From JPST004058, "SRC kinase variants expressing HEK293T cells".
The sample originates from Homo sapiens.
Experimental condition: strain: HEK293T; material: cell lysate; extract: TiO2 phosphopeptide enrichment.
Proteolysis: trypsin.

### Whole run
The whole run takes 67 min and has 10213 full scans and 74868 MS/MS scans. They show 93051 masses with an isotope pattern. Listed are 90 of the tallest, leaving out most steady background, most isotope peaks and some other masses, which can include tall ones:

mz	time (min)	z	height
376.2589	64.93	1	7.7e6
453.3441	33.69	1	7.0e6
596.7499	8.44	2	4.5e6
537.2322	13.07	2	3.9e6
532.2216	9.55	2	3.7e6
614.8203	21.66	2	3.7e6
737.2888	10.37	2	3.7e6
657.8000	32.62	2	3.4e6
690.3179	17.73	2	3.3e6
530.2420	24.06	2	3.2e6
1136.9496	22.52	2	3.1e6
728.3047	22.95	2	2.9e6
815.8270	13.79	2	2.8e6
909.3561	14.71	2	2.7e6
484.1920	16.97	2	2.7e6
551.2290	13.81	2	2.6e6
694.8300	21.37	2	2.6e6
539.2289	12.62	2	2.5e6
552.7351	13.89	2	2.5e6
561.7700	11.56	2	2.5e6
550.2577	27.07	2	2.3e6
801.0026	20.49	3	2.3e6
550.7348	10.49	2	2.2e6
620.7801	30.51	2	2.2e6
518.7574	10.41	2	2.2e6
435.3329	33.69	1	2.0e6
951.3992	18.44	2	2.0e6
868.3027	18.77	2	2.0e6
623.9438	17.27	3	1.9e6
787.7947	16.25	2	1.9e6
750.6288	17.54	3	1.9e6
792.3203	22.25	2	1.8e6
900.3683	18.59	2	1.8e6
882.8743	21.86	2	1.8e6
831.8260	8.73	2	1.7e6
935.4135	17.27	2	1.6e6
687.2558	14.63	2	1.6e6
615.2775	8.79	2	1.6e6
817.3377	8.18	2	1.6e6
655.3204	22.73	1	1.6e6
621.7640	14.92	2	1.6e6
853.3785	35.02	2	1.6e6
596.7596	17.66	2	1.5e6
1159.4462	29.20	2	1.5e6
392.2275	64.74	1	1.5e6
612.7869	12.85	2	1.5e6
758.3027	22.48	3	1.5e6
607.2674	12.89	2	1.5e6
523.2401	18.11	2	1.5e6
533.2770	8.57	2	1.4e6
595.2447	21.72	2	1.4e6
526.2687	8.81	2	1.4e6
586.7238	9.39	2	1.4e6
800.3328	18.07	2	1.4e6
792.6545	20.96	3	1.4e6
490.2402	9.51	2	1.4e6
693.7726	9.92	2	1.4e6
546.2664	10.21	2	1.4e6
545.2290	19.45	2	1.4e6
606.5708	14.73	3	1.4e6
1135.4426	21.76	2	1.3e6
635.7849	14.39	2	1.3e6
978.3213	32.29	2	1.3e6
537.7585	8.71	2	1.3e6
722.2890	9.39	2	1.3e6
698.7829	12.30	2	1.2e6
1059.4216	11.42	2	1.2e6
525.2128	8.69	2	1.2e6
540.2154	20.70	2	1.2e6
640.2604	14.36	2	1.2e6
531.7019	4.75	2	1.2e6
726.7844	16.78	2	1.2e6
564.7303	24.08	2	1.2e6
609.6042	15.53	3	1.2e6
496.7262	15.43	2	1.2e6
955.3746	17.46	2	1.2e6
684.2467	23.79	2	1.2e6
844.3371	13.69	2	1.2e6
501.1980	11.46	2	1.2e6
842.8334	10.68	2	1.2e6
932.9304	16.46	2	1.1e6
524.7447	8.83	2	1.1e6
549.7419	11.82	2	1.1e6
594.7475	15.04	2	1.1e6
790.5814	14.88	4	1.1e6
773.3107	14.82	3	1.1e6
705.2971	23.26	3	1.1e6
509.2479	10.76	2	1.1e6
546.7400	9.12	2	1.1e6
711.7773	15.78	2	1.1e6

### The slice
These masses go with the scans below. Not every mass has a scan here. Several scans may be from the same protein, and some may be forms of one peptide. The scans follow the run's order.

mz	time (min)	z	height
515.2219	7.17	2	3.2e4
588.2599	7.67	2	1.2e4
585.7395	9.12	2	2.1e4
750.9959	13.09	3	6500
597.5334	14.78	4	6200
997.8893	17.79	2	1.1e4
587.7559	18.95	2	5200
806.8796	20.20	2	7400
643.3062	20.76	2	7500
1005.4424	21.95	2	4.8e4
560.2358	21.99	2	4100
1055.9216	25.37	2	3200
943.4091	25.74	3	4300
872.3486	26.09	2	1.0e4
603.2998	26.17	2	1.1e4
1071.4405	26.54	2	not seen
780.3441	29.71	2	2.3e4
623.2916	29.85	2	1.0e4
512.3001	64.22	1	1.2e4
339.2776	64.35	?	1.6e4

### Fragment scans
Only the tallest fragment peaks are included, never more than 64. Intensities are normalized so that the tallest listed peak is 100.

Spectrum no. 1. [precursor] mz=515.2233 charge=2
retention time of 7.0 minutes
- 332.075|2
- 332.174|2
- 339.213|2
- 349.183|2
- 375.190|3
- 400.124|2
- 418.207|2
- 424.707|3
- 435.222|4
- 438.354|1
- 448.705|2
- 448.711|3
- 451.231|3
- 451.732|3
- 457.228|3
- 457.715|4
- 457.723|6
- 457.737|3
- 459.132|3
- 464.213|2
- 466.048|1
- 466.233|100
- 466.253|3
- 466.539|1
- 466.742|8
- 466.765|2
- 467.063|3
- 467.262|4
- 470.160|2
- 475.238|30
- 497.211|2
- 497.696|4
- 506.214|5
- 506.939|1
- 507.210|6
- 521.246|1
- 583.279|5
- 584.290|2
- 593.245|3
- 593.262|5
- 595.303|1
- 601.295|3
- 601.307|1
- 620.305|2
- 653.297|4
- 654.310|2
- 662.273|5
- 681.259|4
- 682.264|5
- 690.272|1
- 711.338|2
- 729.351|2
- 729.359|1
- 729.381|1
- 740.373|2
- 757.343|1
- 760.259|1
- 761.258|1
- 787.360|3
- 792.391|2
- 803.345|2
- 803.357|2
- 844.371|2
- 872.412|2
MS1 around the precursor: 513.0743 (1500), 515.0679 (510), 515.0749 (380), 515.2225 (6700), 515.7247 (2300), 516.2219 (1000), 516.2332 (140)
Peak labels: 339.21 = b3-H3PO4 | 349.18 = y3 | 464.21 = y4 | 466.23 = p-H3PO4^2 | 506.21 = p-H2O^2 | 583.28 = b5-H3PO4 | 593.25 = y5 | 662.27 = y6-H3PO4 | 681.26 = b5 | 757.34 = b7-H3PO4 | 760.26 = y6
Interpretation: RLS(+79.97)EDSSR
Confidence: 0.99

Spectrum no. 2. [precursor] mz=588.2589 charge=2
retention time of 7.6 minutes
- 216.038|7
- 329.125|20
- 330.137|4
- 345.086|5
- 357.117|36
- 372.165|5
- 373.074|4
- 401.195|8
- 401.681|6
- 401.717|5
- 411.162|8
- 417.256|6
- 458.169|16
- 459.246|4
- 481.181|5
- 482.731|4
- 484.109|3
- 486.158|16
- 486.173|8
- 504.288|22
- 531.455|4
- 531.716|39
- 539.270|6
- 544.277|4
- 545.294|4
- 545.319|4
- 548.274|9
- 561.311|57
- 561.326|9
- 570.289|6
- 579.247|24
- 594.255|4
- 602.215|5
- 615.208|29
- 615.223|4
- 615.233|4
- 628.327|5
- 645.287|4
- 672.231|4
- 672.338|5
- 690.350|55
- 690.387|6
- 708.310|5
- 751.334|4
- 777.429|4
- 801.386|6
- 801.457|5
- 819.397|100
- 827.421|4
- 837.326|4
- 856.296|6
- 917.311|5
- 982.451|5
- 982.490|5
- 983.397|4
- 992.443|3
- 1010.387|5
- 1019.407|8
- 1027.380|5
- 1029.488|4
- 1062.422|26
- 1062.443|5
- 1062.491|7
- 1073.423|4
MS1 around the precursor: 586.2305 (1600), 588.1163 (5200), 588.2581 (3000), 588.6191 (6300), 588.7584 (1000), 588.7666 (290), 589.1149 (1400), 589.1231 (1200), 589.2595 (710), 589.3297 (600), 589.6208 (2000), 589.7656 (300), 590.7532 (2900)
Peak labels: 329.13 = a2 | 357.12 = b2 | 401.20 = y7-H2O^2 | 401.68 = y7-NH3^2 | 417.26 = y3 | 458.17 = a3 | 486.16 = b3 | 504.29 = y4 | 531.72 = y8^2 | 539.27 = p-H3PO4^2 | 544.28 = y5-NH3 | 561.31 = y5 | 579.25 = p-H2O^2 | 615.21 = b4 | 672.23 = b5 | 672.34 = y6-H2O | 690.35 = y6 | 801.39 = y7-H2O | 819.40 = y7 | 983.40 = b8-H2O | 1062.42 = y8
Interpretation: LY(+79.97)EEGSNKR
Confidence: 0.99

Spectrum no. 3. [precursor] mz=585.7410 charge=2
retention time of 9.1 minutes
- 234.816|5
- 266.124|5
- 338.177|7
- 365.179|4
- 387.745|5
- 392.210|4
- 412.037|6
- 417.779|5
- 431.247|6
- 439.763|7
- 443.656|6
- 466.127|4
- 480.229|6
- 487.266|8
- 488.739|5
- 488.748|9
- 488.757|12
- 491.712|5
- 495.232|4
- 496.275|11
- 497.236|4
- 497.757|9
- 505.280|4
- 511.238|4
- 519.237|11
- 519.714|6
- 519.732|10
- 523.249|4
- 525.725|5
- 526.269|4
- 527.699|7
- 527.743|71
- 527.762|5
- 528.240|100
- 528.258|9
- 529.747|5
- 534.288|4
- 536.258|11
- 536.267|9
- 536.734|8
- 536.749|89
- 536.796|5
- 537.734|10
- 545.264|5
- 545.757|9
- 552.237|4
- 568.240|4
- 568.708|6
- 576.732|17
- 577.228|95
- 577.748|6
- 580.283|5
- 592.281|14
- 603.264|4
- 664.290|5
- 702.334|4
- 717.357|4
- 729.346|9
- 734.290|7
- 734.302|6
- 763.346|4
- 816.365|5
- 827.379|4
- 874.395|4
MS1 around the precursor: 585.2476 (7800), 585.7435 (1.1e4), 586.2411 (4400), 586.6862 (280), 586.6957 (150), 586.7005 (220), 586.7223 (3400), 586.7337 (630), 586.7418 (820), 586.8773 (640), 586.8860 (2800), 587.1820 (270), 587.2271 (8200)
Peak labels: 365.18 = y6-H3PO4^2 | 536.75 = p-H3PO4^2 | 576.73 = p-H2O^2 | 577.23 = p-NH3^2 | 592.28 = y5-H3PO4 | 664.29 = b7-H3PO4 | 729.35 = y6-H3PO4 | 816.37 = y7-H3PO4
Interpretation: QAGSHS(+79.97)NSFR
Confidence: 0.50
Not ruled out: QAGSHSNS(+79.97)FR - 0.35
Localization is not certain.

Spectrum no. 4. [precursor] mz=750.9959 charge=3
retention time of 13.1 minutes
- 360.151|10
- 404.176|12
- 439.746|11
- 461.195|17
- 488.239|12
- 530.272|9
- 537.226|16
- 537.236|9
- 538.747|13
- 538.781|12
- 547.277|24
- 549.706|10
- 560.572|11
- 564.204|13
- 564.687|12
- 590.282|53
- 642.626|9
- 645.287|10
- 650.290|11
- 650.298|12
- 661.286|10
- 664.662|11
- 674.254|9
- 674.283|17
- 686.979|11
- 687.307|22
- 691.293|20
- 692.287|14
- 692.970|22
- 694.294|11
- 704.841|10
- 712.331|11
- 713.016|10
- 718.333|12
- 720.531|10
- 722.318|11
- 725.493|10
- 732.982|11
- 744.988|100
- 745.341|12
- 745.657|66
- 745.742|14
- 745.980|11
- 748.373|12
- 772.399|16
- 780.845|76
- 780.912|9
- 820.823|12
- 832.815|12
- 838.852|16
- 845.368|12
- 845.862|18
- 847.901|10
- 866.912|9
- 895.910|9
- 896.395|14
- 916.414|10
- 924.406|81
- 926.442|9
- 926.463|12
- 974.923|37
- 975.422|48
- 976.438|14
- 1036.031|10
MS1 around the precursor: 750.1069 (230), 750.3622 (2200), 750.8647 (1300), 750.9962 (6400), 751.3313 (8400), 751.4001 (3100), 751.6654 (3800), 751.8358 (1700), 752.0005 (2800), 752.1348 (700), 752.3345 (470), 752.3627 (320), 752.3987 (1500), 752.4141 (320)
Peak labels: 404.18 = b4 | 461.20 = b5 | 547.28 = y5 | 650.29 = y19^3 | 674.25 = b7-NH3 | 691.29 = b7 | 692.97 = y20^3 | 718.33 = p-H3PO4^3 | 744.99 = p-H2O^3 | 772.40 = y7 | 780.85 = y15^2 | 845.37 = b9 | 895.91 = b19-H3PO4^2 | 916.41 = b10 | 924.41 = y18^2 | 974.92 = y19^2 | 975.42 = y19^2 iso1
Interpretation: SSQTGTEPGAAHTSS(+79.97)PQPSTSR
Confidence: 0.65
Not ruled out: SSQTGTEPGAAHTS(+79.97)SPQPSTSR - 0.20; SSQTGTEPGAAHT(+79.97)SSPQPSTSR - 0.05
Localization is not certain.

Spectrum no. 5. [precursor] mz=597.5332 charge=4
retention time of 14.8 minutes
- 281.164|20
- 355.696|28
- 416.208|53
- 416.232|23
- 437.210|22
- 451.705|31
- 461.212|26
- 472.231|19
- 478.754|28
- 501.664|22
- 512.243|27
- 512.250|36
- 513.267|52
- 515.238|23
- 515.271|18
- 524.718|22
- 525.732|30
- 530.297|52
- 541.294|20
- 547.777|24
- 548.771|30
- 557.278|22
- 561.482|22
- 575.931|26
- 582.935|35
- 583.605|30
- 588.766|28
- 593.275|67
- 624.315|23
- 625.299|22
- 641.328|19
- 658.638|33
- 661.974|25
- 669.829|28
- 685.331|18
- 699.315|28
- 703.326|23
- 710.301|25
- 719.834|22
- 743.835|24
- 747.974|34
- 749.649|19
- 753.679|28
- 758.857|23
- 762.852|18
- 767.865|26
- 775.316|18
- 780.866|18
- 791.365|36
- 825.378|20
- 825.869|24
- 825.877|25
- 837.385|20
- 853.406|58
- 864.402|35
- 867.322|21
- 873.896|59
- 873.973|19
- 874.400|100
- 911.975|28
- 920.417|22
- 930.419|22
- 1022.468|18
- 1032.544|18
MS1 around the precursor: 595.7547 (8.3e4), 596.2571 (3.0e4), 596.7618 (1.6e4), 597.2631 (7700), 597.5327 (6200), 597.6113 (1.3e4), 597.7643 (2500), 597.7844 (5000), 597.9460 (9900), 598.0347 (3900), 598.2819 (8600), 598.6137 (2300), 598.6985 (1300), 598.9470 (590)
Peak labels: no ion series assigned
Interpretation: no peptide assigned

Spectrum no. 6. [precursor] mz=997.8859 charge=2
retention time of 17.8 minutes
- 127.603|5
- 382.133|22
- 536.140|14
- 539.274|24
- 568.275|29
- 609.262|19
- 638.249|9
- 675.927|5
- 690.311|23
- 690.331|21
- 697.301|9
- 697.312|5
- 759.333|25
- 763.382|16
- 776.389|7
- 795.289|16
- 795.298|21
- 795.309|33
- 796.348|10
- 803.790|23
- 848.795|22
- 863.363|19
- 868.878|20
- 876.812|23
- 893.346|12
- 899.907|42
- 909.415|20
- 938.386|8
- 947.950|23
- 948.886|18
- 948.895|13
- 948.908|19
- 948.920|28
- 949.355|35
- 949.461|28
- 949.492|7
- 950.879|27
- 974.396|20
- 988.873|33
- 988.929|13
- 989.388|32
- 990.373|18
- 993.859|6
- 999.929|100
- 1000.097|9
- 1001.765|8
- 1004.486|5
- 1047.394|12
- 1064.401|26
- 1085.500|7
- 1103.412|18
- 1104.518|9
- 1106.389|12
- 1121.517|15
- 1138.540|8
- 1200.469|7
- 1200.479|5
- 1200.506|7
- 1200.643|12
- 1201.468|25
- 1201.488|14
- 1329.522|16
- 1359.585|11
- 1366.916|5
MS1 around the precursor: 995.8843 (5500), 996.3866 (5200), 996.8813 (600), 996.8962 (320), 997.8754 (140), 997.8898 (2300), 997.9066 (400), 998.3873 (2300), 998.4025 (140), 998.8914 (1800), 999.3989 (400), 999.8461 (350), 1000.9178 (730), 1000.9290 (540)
Peak labels: 568.28 = b7-H3PO4 | 697.31 = b8-H3PO4 | 759.33 = y6 | 776.39 = y7-H3PO4 | 795.29 = b8 | 803.79 = y15-H2O^2 | 948.90 = p-H3PO4^2 | 949.36 = b10 | 988.87 = p-H2O^2 | 989.39 = p-NH3^2 | 1064.40 = b11 | 1103.41 = y10 | 1200.48 = y11 | 1329.52 = y12 | 1359.59 = y14-H3PO4
Interpretation: AGLES(+79.97)GAEPGDGDS(+79.97)DTTKK
Confidence: 0.30
Not ruled out: AGLES(+79.97)GAEPGDGDSDT(+79.97)TKK - 0.30; AGLES(+79.97)GAEPGDGDSDTT(+79.97)KK - 0.30
Localization is not certain.

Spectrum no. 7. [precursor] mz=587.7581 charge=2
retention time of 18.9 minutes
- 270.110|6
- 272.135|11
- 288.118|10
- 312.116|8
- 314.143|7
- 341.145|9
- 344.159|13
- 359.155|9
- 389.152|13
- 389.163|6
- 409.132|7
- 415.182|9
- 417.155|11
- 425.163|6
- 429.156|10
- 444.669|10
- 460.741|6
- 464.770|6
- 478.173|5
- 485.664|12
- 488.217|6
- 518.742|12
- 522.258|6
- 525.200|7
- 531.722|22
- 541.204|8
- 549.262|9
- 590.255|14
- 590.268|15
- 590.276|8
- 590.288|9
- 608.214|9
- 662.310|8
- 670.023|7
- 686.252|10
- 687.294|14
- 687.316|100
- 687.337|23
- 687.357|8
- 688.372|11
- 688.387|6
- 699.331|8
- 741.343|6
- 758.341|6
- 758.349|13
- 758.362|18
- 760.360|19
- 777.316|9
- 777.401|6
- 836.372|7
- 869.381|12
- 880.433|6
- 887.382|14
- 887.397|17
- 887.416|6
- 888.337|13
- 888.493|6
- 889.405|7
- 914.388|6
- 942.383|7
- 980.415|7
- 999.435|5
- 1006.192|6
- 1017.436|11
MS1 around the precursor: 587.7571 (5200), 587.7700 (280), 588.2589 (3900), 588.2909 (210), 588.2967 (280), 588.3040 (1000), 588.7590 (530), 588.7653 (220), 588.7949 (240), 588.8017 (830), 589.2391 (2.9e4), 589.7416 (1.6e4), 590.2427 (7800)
Peak labels: 270.11 = b3-H2O | 288.12 = b3 | 344.16 = y5^2 | 389.16 = a4 | 417.16 = b4 | 541.20 = internal-PLY(+79.97)S | 590.26 = y4 | 687.32 = y5 | 758.35 = y6 | 869.38 = y7-H2O | 887.40 = y7
Interpretation: SAEEAPLY(+79.97)SK
Confidence: 0.90

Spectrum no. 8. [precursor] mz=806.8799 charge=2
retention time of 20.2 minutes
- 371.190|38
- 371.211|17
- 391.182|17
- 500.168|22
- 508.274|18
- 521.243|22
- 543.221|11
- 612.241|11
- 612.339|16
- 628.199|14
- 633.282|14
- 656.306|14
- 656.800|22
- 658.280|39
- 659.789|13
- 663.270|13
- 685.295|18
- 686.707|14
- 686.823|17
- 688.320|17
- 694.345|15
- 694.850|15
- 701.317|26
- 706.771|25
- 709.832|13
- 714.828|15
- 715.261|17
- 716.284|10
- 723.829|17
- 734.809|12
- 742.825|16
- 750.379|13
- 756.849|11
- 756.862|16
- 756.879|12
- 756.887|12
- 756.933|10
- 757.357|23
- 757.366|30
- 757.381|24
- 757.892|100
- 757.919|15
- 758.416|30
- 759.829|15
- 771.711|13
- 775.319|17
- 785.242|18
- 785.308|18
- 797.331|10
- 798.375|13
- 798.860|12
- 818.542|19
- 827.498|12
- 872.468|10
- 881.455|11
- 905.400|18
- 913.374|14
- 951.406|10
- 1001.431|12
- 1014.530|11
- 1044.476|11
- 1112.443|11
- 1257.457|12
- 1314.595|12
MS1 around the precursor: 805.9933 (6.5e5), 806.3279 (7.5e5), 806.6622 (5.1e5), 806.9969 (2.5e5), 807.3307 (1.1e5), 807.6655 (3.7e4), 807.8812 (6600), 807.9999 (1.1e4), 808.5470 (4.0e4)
Peak labels: 371.19 = b3 | 391.18 = y3 | 612.34 = b5 | 688.32 = y6-H3PO4 | 757.89 = p-H3PO4^2 | 798.38 = p-NH3^2 | 1001.43 = y8 | 1112.44 = y9-NH3
Interpretation: LEQIQSKDS(+79.97)LDEK
Confidence: 0.65
Not ruled out: LEQIQS(+79.97)KDSLDEK - 0.25
Localization is not certain.

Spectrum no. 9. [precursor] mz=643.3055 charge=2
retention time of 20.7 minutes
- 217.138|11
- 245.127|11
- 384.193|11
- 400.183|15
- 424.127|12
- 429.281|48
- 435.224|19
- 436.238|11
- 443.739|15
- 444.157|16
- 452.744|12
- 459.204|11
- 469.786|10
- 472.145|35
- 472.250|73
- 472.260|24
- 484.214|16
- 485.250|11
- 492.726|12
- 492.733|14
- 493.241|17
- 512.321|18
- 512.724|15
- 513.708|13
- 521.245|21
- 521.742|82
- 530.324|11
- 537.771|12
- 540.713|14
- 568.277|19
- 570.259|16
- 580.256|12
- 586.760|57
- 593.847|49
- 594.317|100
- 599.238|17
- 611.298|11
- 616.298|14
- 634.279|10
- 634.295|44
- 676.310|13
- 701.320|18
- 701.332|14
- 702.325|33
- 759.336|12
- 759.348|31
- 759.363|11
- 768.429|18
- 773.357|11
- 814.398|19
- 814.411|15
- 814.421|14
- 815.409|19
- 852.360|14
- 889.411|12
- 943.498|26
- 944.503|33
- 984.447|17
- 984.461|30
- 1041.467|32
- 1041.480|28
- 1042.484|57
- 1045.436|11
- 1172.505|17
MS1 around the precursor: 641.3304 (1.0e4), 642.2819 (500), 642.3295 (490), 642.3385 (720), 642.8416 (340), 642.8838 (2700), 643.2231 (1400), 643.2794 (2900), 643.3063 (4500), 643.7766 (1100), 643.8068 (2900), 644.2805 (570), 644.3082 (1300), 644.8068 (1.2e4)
Peak labels: 217.14 = a2 | 245.13 = b2 | 429.28 = y4 | 443.74 = y8-H3PO4^2 | 472.25 = y9-H3PO4^2 | 484.21 = y8-NH3^2 | 492.73 = y8^2 | 512.32 = y5-H3PO4 | 512.72 = y9-NH3^2 | 521.25 = y9^2 | 537.77 = y10-H3PO4^2 | 570.26 = b10^2 | 586.76 = y10^2 | 594.32 = p-H3PO4^2 | 634.30 = p-H2O^2 | 676.31 = b6 | 759.35 = b7-H3PO4 | 773.36 = y6 | 943.50 = y9-H3PO4 | 984.46 = y8 | 1041.48 = y9 | 1172.51 = y10
Interpretation: IMGPNYT(+79.97)PGKK
Confidence: 0.99

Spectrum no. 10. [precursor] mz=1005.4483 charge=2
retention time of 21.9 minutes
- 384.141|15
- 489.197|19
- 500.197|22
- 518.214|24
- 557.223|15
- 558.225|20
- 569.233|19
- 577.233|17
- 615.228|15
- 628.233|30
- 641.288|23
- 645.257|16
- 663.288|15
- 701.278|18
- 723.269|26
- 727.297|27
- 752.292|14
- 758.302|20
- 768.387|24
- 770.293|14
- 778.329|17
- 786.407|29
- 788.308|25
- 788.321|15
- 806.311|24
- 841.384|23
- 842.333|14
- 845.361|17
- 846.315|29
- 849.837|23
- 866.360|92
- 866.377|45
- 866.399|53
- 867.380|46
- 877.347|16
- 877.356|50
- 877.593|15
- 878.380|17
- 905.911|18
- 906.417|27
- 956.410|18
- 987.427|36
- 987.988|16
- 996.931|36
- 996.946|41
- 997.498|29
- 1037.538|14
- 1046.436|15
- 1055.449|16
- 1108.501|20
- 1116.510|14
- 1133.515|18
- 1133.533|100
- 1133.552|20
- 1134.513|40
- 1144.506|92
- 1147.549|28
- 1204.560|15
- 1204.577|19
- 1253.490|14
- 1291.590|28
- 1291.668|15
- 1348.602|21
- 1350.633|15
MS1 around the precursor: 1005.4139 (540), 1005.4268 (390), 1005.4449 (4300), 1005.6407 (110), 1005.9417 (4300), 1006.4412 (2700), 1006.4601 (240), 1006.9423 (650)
Peak labels: 500.20 = b5-H2O | 518.21 = b5 | 557.22 = b6-H2O | 569.23 = y5 | 701.28 = b8-H2O | 752.29 = y7-NH3 | 768.39 = y8-H3PO4 | 788.31 = b9-H2O | 806.31 = b9 | 866.36 = y8 | 877.36 = b10 | 956.41 = b11-H2O | 996.93 = p-NH3^2 | 1116.51 = y11-NH3 | 1133.52 = y11 | 1144.51 = b13 | 1204.56 = y12 | 1291.59 = y13 | 1348.60 = y14
Interpretation: AETSEGSGSAPAVPEASAS(+79.97)PK
Confidence: 0.75
Not ruled out: AETSEGSGSAPAVPEAS(+79.97)ASPK - 0.15
Localization is not certain.

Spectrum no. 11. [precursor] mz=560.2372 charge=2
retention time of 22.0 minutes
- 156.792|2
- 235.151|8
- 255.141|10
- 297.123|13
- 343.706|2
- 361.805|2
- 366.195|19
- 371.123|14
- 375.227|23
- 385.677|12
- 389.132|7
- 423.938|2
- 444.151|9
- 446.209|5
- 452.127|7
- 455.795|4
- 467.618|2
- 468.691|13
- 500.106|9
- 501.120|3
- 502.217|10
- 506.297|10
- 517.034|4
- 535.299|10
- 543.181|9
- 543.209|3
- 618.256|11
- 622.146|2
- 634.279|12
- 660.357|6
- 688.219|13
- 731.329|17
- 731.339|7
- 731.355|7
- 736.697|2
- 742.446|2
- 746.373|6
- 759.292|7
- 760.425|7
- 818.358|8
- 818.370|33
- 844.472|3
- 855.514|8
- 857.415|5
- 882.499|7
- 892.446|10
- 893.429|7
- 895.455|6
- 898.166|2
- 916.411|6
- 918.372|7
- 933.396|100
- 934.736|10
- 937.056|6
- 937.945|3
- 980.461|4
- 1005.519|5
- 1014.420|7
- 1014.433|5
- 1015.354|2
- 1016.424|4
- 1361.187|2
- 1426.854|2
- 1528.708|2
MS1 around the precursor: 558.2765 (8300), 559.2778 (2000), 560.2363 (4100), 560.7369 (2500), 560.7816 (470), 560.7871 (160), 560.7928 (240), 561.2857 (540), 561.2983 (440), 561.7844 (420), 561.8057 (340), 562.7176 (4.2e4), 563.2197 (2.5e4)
Peak labels: 371.12 = b4-H2O | 375.23 = y3 | 389.13 = b4 | 502.22 = b5 | 618.26 = y4 | 731.34 = y5 | 818.37 = y6 | 933.40 = y7
Interpretation: DADSLY(+79.97)VEK
Confidence: 0.99

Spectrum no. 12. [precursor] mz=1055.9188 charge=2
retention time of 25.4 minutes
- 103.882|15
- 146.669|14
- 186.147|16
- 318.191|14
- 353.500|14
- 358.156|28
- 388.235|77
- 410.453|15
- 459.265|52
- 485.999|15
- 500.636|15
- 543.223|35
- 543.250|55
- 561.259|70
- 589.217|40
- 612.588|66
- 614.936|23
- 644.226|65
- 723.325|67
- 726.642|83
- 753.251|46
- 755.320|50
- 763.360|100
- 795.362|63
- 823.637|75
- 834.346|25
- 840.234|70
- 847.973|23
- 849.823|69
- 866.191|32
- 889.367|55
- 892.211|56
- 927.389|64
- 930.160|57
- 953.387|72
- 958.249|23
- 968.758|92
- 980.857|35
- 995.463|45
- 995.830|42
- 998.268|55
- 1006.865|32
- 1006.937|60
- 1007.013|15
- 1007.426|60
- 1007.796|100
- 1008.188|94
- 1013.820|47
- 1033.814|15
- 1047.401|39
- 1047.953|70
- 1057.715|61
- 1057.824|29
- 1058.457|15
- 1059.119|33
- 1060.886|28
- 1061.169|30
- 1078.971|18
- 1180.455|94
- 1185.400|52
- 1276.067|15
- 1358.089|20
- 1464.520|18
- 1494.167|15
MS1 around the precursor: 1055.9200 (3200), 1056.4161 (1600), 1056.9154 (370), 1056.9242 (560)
Peak labels: 358.16 = b3 | 388.24 = y4 | 459.27 = y5 | 543.25 = b6 | 1006.94 = p-H3PO4^2 | 1047.40 = p-NH3^2
Interpretation: EEVGAGY(+79.97)NSEDEYEAAAAR
Confidence: 0.40
Not ruled out: EEVGAGYNSEDEY(+79.97)EAAAAR - 0.15
Localization is not certain.

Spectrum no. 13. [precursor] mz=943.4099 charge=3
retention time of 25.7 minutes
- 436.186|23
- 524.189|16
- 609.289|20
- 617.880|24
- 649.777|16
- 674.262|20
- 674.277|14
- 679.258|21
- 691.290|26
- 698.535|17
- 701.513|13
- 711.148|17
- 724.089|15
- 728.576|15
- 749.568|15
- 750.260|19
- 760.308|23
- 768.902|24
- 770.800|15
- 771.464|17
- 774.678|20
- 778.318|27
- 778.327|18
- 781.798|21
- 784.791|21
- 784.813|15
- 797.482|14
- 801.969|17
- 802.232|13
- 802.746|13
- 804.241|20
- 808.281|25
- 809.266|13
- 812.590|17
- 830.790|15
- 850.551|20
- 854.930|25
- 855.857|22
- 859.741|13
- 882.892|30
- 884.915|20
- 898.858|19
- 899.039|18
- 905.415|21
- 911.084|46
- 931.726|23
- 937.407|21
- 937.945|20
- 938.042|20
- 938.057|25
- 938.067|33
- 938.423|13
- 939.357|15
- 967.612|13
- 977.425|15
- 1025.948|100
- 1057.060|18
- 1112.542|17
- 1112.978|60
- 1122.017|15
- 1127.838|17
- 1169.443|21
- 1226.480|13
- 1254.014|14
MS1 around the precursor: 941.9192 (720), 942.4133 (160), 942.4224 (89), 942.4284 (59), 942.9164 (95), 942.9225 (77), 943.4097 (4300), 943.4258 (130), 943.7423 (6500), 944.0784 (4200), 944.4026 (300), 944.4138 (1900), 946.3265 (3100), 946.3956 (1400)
Peak labels: 674.26 = b7-NH3 | 691.29 = b7 | 760.31 = b8-H2O | 778.32 = b8 | 884.92 = y16-H3PO4^2 | 937.41 = p-H2O^3 | 977.43 = y17^2 | 1025.95 = y18^2 | 1112.54 = y10-H3PO4 | 1112.98 = y20^2 | 1254.01 = b24^2
Interpretation: VDSSTNSSPSPQQSESLS(+79.97)PAHTSDFR
Confidence: 0.50
Not ruled out: VDSSTNSSPSPQQSESLSPAHTS(+79.97)DFR - 0.25; VDSSTNSSPSPQQSESLSPAHT(+79.97)SDFR - 0.10
Localization is not certain.

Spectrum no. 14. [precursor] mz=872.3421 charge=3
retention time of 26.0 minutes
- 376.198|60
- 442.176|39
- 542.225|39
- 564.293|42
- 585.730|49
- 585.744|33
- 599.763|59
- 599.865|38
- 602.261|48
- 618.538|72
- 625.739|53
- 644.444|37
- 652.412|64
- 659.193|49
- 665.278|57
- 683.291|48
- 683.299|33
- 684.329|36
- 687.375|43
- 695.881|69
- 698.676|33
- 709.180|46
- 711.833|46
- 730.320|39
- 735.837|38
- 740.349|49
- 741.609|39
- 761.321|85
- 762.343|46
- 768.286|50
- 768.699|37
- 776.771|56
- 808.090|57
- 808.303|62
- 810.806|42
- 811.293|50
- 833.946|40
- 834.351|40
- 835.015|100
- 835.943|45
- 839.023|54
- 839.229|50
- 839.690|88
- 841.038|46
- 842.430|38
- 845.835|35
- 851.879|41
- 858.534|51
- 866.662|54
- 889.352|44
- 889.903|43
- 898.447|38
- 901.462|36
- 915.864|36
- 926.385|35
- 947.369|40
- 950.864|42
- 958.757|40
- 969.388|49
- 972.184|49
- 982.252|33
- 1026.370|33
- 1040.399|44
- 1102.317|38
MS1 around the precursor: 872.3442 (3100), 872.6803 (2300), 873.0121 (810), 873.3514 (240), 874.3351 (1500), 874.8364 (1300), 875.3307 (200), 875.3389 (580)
Peak labels: 376.20 = y3 | 542.23 = b10^2 | 625.74 = b11^2 | 683.29 = y12^2 | 761.32 = y14-H3PO4^2 | 768.29 = b6-NH3 | 839.69 = p-H3PO4^3 | 866.66 = p-NH3^3 | 898.45 = b9-H3PO4 | 915.86 = y17^2 | 1026.37 = b18^2 | 1040.40 = y9
Interpretation: KLDFNS(+79.97)PGGSS(+79.97)PVENSDC(+57.02)STNSR
Confidence: 0.60
Not ruled out: KLDFNS(+79.97)PGGS(+79.97)SPVENSDC(+57.02)STNSR - 0.15
Localization is not certain.

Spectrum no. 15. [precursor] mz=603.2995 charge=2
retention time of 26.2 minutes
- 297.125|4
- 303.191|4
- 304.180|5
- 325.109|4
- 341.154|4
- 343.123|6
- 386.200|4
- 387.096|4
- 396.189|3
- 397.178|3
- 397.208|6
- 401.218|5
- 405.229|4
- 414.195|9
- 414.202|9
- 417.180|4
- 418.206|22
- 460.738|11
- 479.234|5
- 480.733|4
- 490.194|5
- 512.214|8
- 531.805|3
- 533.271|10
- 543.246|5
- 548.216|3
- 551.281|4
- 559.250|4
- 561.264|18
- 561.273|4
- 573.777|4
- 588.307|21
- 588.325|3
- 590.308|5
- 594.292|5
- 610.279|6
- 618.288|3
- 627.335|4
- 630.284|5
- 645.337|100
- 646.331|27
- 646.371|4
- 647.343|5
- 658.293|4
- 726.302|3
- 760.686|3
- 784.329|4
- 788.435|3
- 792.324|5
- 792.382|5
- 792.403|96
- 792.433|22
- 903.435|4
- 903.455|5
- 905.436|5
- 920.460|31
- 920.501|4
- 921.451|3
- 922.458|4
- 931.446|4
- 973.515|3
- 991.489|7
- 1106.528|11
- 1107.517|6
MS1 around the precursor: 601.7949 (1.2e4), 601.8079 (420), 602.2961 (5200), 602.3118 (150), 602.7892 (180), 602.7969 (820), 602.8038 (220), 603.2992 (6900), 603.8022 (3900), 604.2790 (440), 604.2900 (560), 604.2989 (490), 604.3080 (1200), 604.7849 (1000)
Peak labels: 396.19 = b4-H2O | 397.18 = b4-NH3 | 414.20 = b4 | 414.20 = internal-GIDQ | 418.21 = y3 | 460.74 = y8^2 | 533.27 = a5 | 543.25 = b5-H2O | 561.26 = b5 | 588.31 = y5 | 594.29 = p-H2O^2 | 618.29 = b6 | 645.34 = y6 | 658.29 = b7-NH3 | 792.40 = y7 | 903.44 = b9 | 920.46 = y8 | 991.49 = y9 | 1106.53 = y10
Interpretation: VDAQFGGIDQR
Confidence: 0.99

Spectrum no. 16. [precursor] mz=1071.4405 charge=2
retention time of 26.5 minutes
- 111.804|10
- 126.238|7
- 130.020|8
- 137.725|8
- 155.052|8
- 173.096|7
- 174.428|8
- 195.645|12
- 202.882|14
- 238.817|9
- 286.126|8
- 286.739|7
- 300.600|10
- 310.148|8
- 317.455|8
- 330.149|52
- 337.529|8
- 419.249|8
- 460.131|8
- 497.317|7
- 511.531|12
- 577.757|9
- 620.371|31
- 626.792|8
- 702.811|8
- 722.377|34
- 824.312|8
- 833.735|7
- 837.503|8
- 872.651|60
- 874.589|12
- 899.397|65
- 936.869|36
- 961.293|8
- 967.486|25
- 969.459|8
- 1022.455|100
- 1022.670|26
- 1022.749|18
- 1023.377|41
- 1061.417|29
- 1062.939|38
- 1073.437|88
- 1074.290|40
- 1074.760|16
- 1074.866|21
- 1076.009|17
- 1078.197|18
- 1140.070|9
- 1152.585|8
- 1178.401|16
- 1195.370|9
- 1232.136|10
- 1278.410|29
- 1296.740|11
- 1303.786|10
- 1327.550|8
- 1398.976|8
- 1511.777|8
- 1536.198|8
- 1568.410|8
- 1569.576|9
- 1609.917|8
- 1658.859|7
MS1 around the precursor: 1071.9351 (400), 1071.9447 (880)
Peak labels: no ion series assigned
Interpretation: unidentified

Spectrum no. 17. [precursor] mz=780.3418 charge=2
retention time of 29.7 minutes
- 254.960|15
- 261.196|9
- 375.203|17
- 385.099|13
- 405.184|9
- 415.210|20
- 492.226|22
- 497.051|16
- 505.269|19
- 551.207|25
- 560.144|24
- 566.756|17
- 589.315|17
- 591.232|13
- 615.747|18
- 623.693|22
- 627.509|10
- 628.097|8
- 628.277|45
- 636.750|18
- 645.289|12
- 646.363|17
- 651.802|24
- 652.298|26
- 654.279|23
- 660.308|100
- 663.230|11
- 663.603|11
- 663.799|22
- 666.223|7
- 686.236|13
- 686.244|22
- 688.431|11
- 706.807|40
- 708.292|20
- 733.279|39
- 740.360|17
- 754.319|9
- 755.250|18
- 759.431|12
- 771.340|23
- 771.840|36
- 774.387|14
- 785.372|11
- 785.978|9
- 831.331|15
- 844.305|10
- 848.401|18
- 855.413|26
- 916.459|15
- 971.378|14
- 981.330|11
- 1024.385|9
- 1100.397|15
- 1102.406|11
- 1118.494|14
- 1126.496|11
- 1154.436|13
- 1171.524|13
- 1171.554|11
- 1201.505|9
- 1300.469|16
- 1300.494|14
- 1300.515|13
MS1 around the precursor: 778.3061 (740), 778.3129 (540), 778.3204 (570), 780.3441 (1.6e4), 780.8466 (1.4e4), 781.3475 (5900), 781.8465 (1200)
Peak labels: 589.32 = y5 | 654.28 = y11-H2O^2 | 686.24 = b5 | 706.81 = y12^2 | 759.43 = y7 | 771.34 = p-H2O^2 | 771.84 = p-NH3^2 | 971.38 = b8 | 1100.40 = b9 | 1300.49 = b11
Interpretation: FSAHY(+79.97)DAVEAELK
Confidence: 0.98

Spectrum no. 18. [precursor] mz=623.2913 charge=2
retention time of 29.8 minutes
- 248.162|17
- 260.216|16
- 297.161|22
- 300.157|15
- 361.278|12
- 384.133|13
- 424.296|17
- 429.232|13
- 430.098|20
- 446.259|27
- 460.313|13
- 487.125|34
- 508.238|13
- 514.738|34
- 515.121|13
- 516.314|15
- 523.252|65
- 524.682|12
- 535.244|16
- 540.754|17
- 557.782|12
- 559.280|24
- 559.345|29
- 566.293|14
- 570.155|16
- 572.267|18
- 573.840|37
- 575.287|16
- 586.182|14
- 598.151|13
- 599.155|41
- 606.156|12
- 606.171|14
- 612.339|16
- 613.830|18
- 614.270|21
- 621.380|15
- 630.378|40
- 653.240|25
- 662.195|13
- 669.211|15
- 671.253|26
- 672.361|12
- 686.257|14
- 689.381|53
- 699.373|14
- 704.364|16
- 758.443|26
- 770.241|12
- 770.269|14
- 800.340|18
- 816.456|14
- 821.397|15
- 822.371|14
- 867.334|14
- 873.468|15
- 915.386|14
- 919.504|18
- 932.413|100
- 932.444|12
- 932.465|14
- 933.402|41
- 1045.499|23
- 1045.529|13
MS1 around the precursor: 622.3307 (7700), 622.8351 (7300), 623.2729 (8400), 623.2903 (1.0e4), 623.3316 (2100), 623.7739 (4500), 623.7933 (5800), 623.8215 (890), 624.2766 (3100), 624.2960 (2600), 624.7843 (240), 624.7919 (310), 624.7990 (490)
Peak labels: 248.16 = y2 | 429.23 = internal-DVLT | 460.31 = y4 | 514.74 = y8-NH3^2 | 523.25 = y8^2 | 653.24 = b5-H2O | 672.36 = y6-NH3 | 689.38 = y6 | 867.33 = b7-H2O | 915.39 = y7-NH3 | 932.41 = y7 | 1045.50 = y8
Interpretation: EAIY(+79.97)NDVLTK
Confidence: 0.99

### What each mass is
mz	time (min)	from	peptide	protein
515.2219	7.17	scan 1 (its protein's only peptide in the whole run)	RLS(+79.97)EDSSR	MIS18A (rests on one peptide)
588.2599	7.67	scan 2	LY(+79.97)EEGSNKR	PSMA3
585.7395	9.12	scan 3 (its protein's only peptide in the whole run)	QAGSHS(+79.97)NSFR (site uncertain)	PTPRA (rests on one peptide)
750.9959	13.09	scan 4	SSQTGTEPGAAHTSS(+79.97)PQPSTSR (site uncertain)	AMBRA1
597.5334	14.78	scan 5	no label	-
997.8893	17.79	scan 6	AGLES(+79.97)GAEPGDGDS(+79.97)DTTKK (site uncertain)	DKC1
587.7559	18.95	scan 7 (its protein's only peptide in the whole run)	SAEEAPLY(+79.97)SK	PTPN18 (rests on one peptide)
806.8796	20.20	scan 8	LEQIQSKDS(+79.97)LDEK (site uncertain)	ATF7IP
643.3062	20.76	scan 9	IMGPNYT(+79.97)PGKK	EEF2
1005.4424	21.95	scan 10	AETSEGSGSAPAVPEASAS(+79.97)PK (site uncertain)	MECP2
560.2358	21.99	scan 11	DADSLY(+79.97)VEK	YARS1
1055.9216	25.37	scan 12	EEVGAGY(+79.97)NSEDEYEAAAAR (only a guess)	OTUD5, if the peptide is right
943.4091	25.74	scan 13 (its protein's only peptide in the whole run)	VDSSTNSSPSPQQSESLS(+79.97)PAHTSDFR (site uncertain)	BCL7B (rests on one peptide)
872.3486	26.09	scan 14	KLDFNS(+79.97)PGGSS(+79.97)PVENSDC(+57.02)STNSR (uncertain)	ICE1, if the peptide is right
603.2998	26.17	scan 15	VDAQFGGIDQR	YARS1
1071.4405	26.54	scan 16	no label	-
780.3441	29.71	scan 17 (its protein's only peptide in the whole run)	FSAHY(+79.97)DAVEAELK	FAM50A (or a close relative) (rests on one peptide)
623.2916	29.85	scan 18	EAIY(+79.97)NDVLTK	ATRX
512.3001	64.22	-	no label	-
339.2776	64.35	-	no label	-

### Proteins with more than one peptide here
- Scans 11 and 15: 2 peptides of Tyrosine--tRNA ligase, cytoplasmic (YARS1, P54577). These scans cover residues 179-189 and 383-391 of its 528 residues.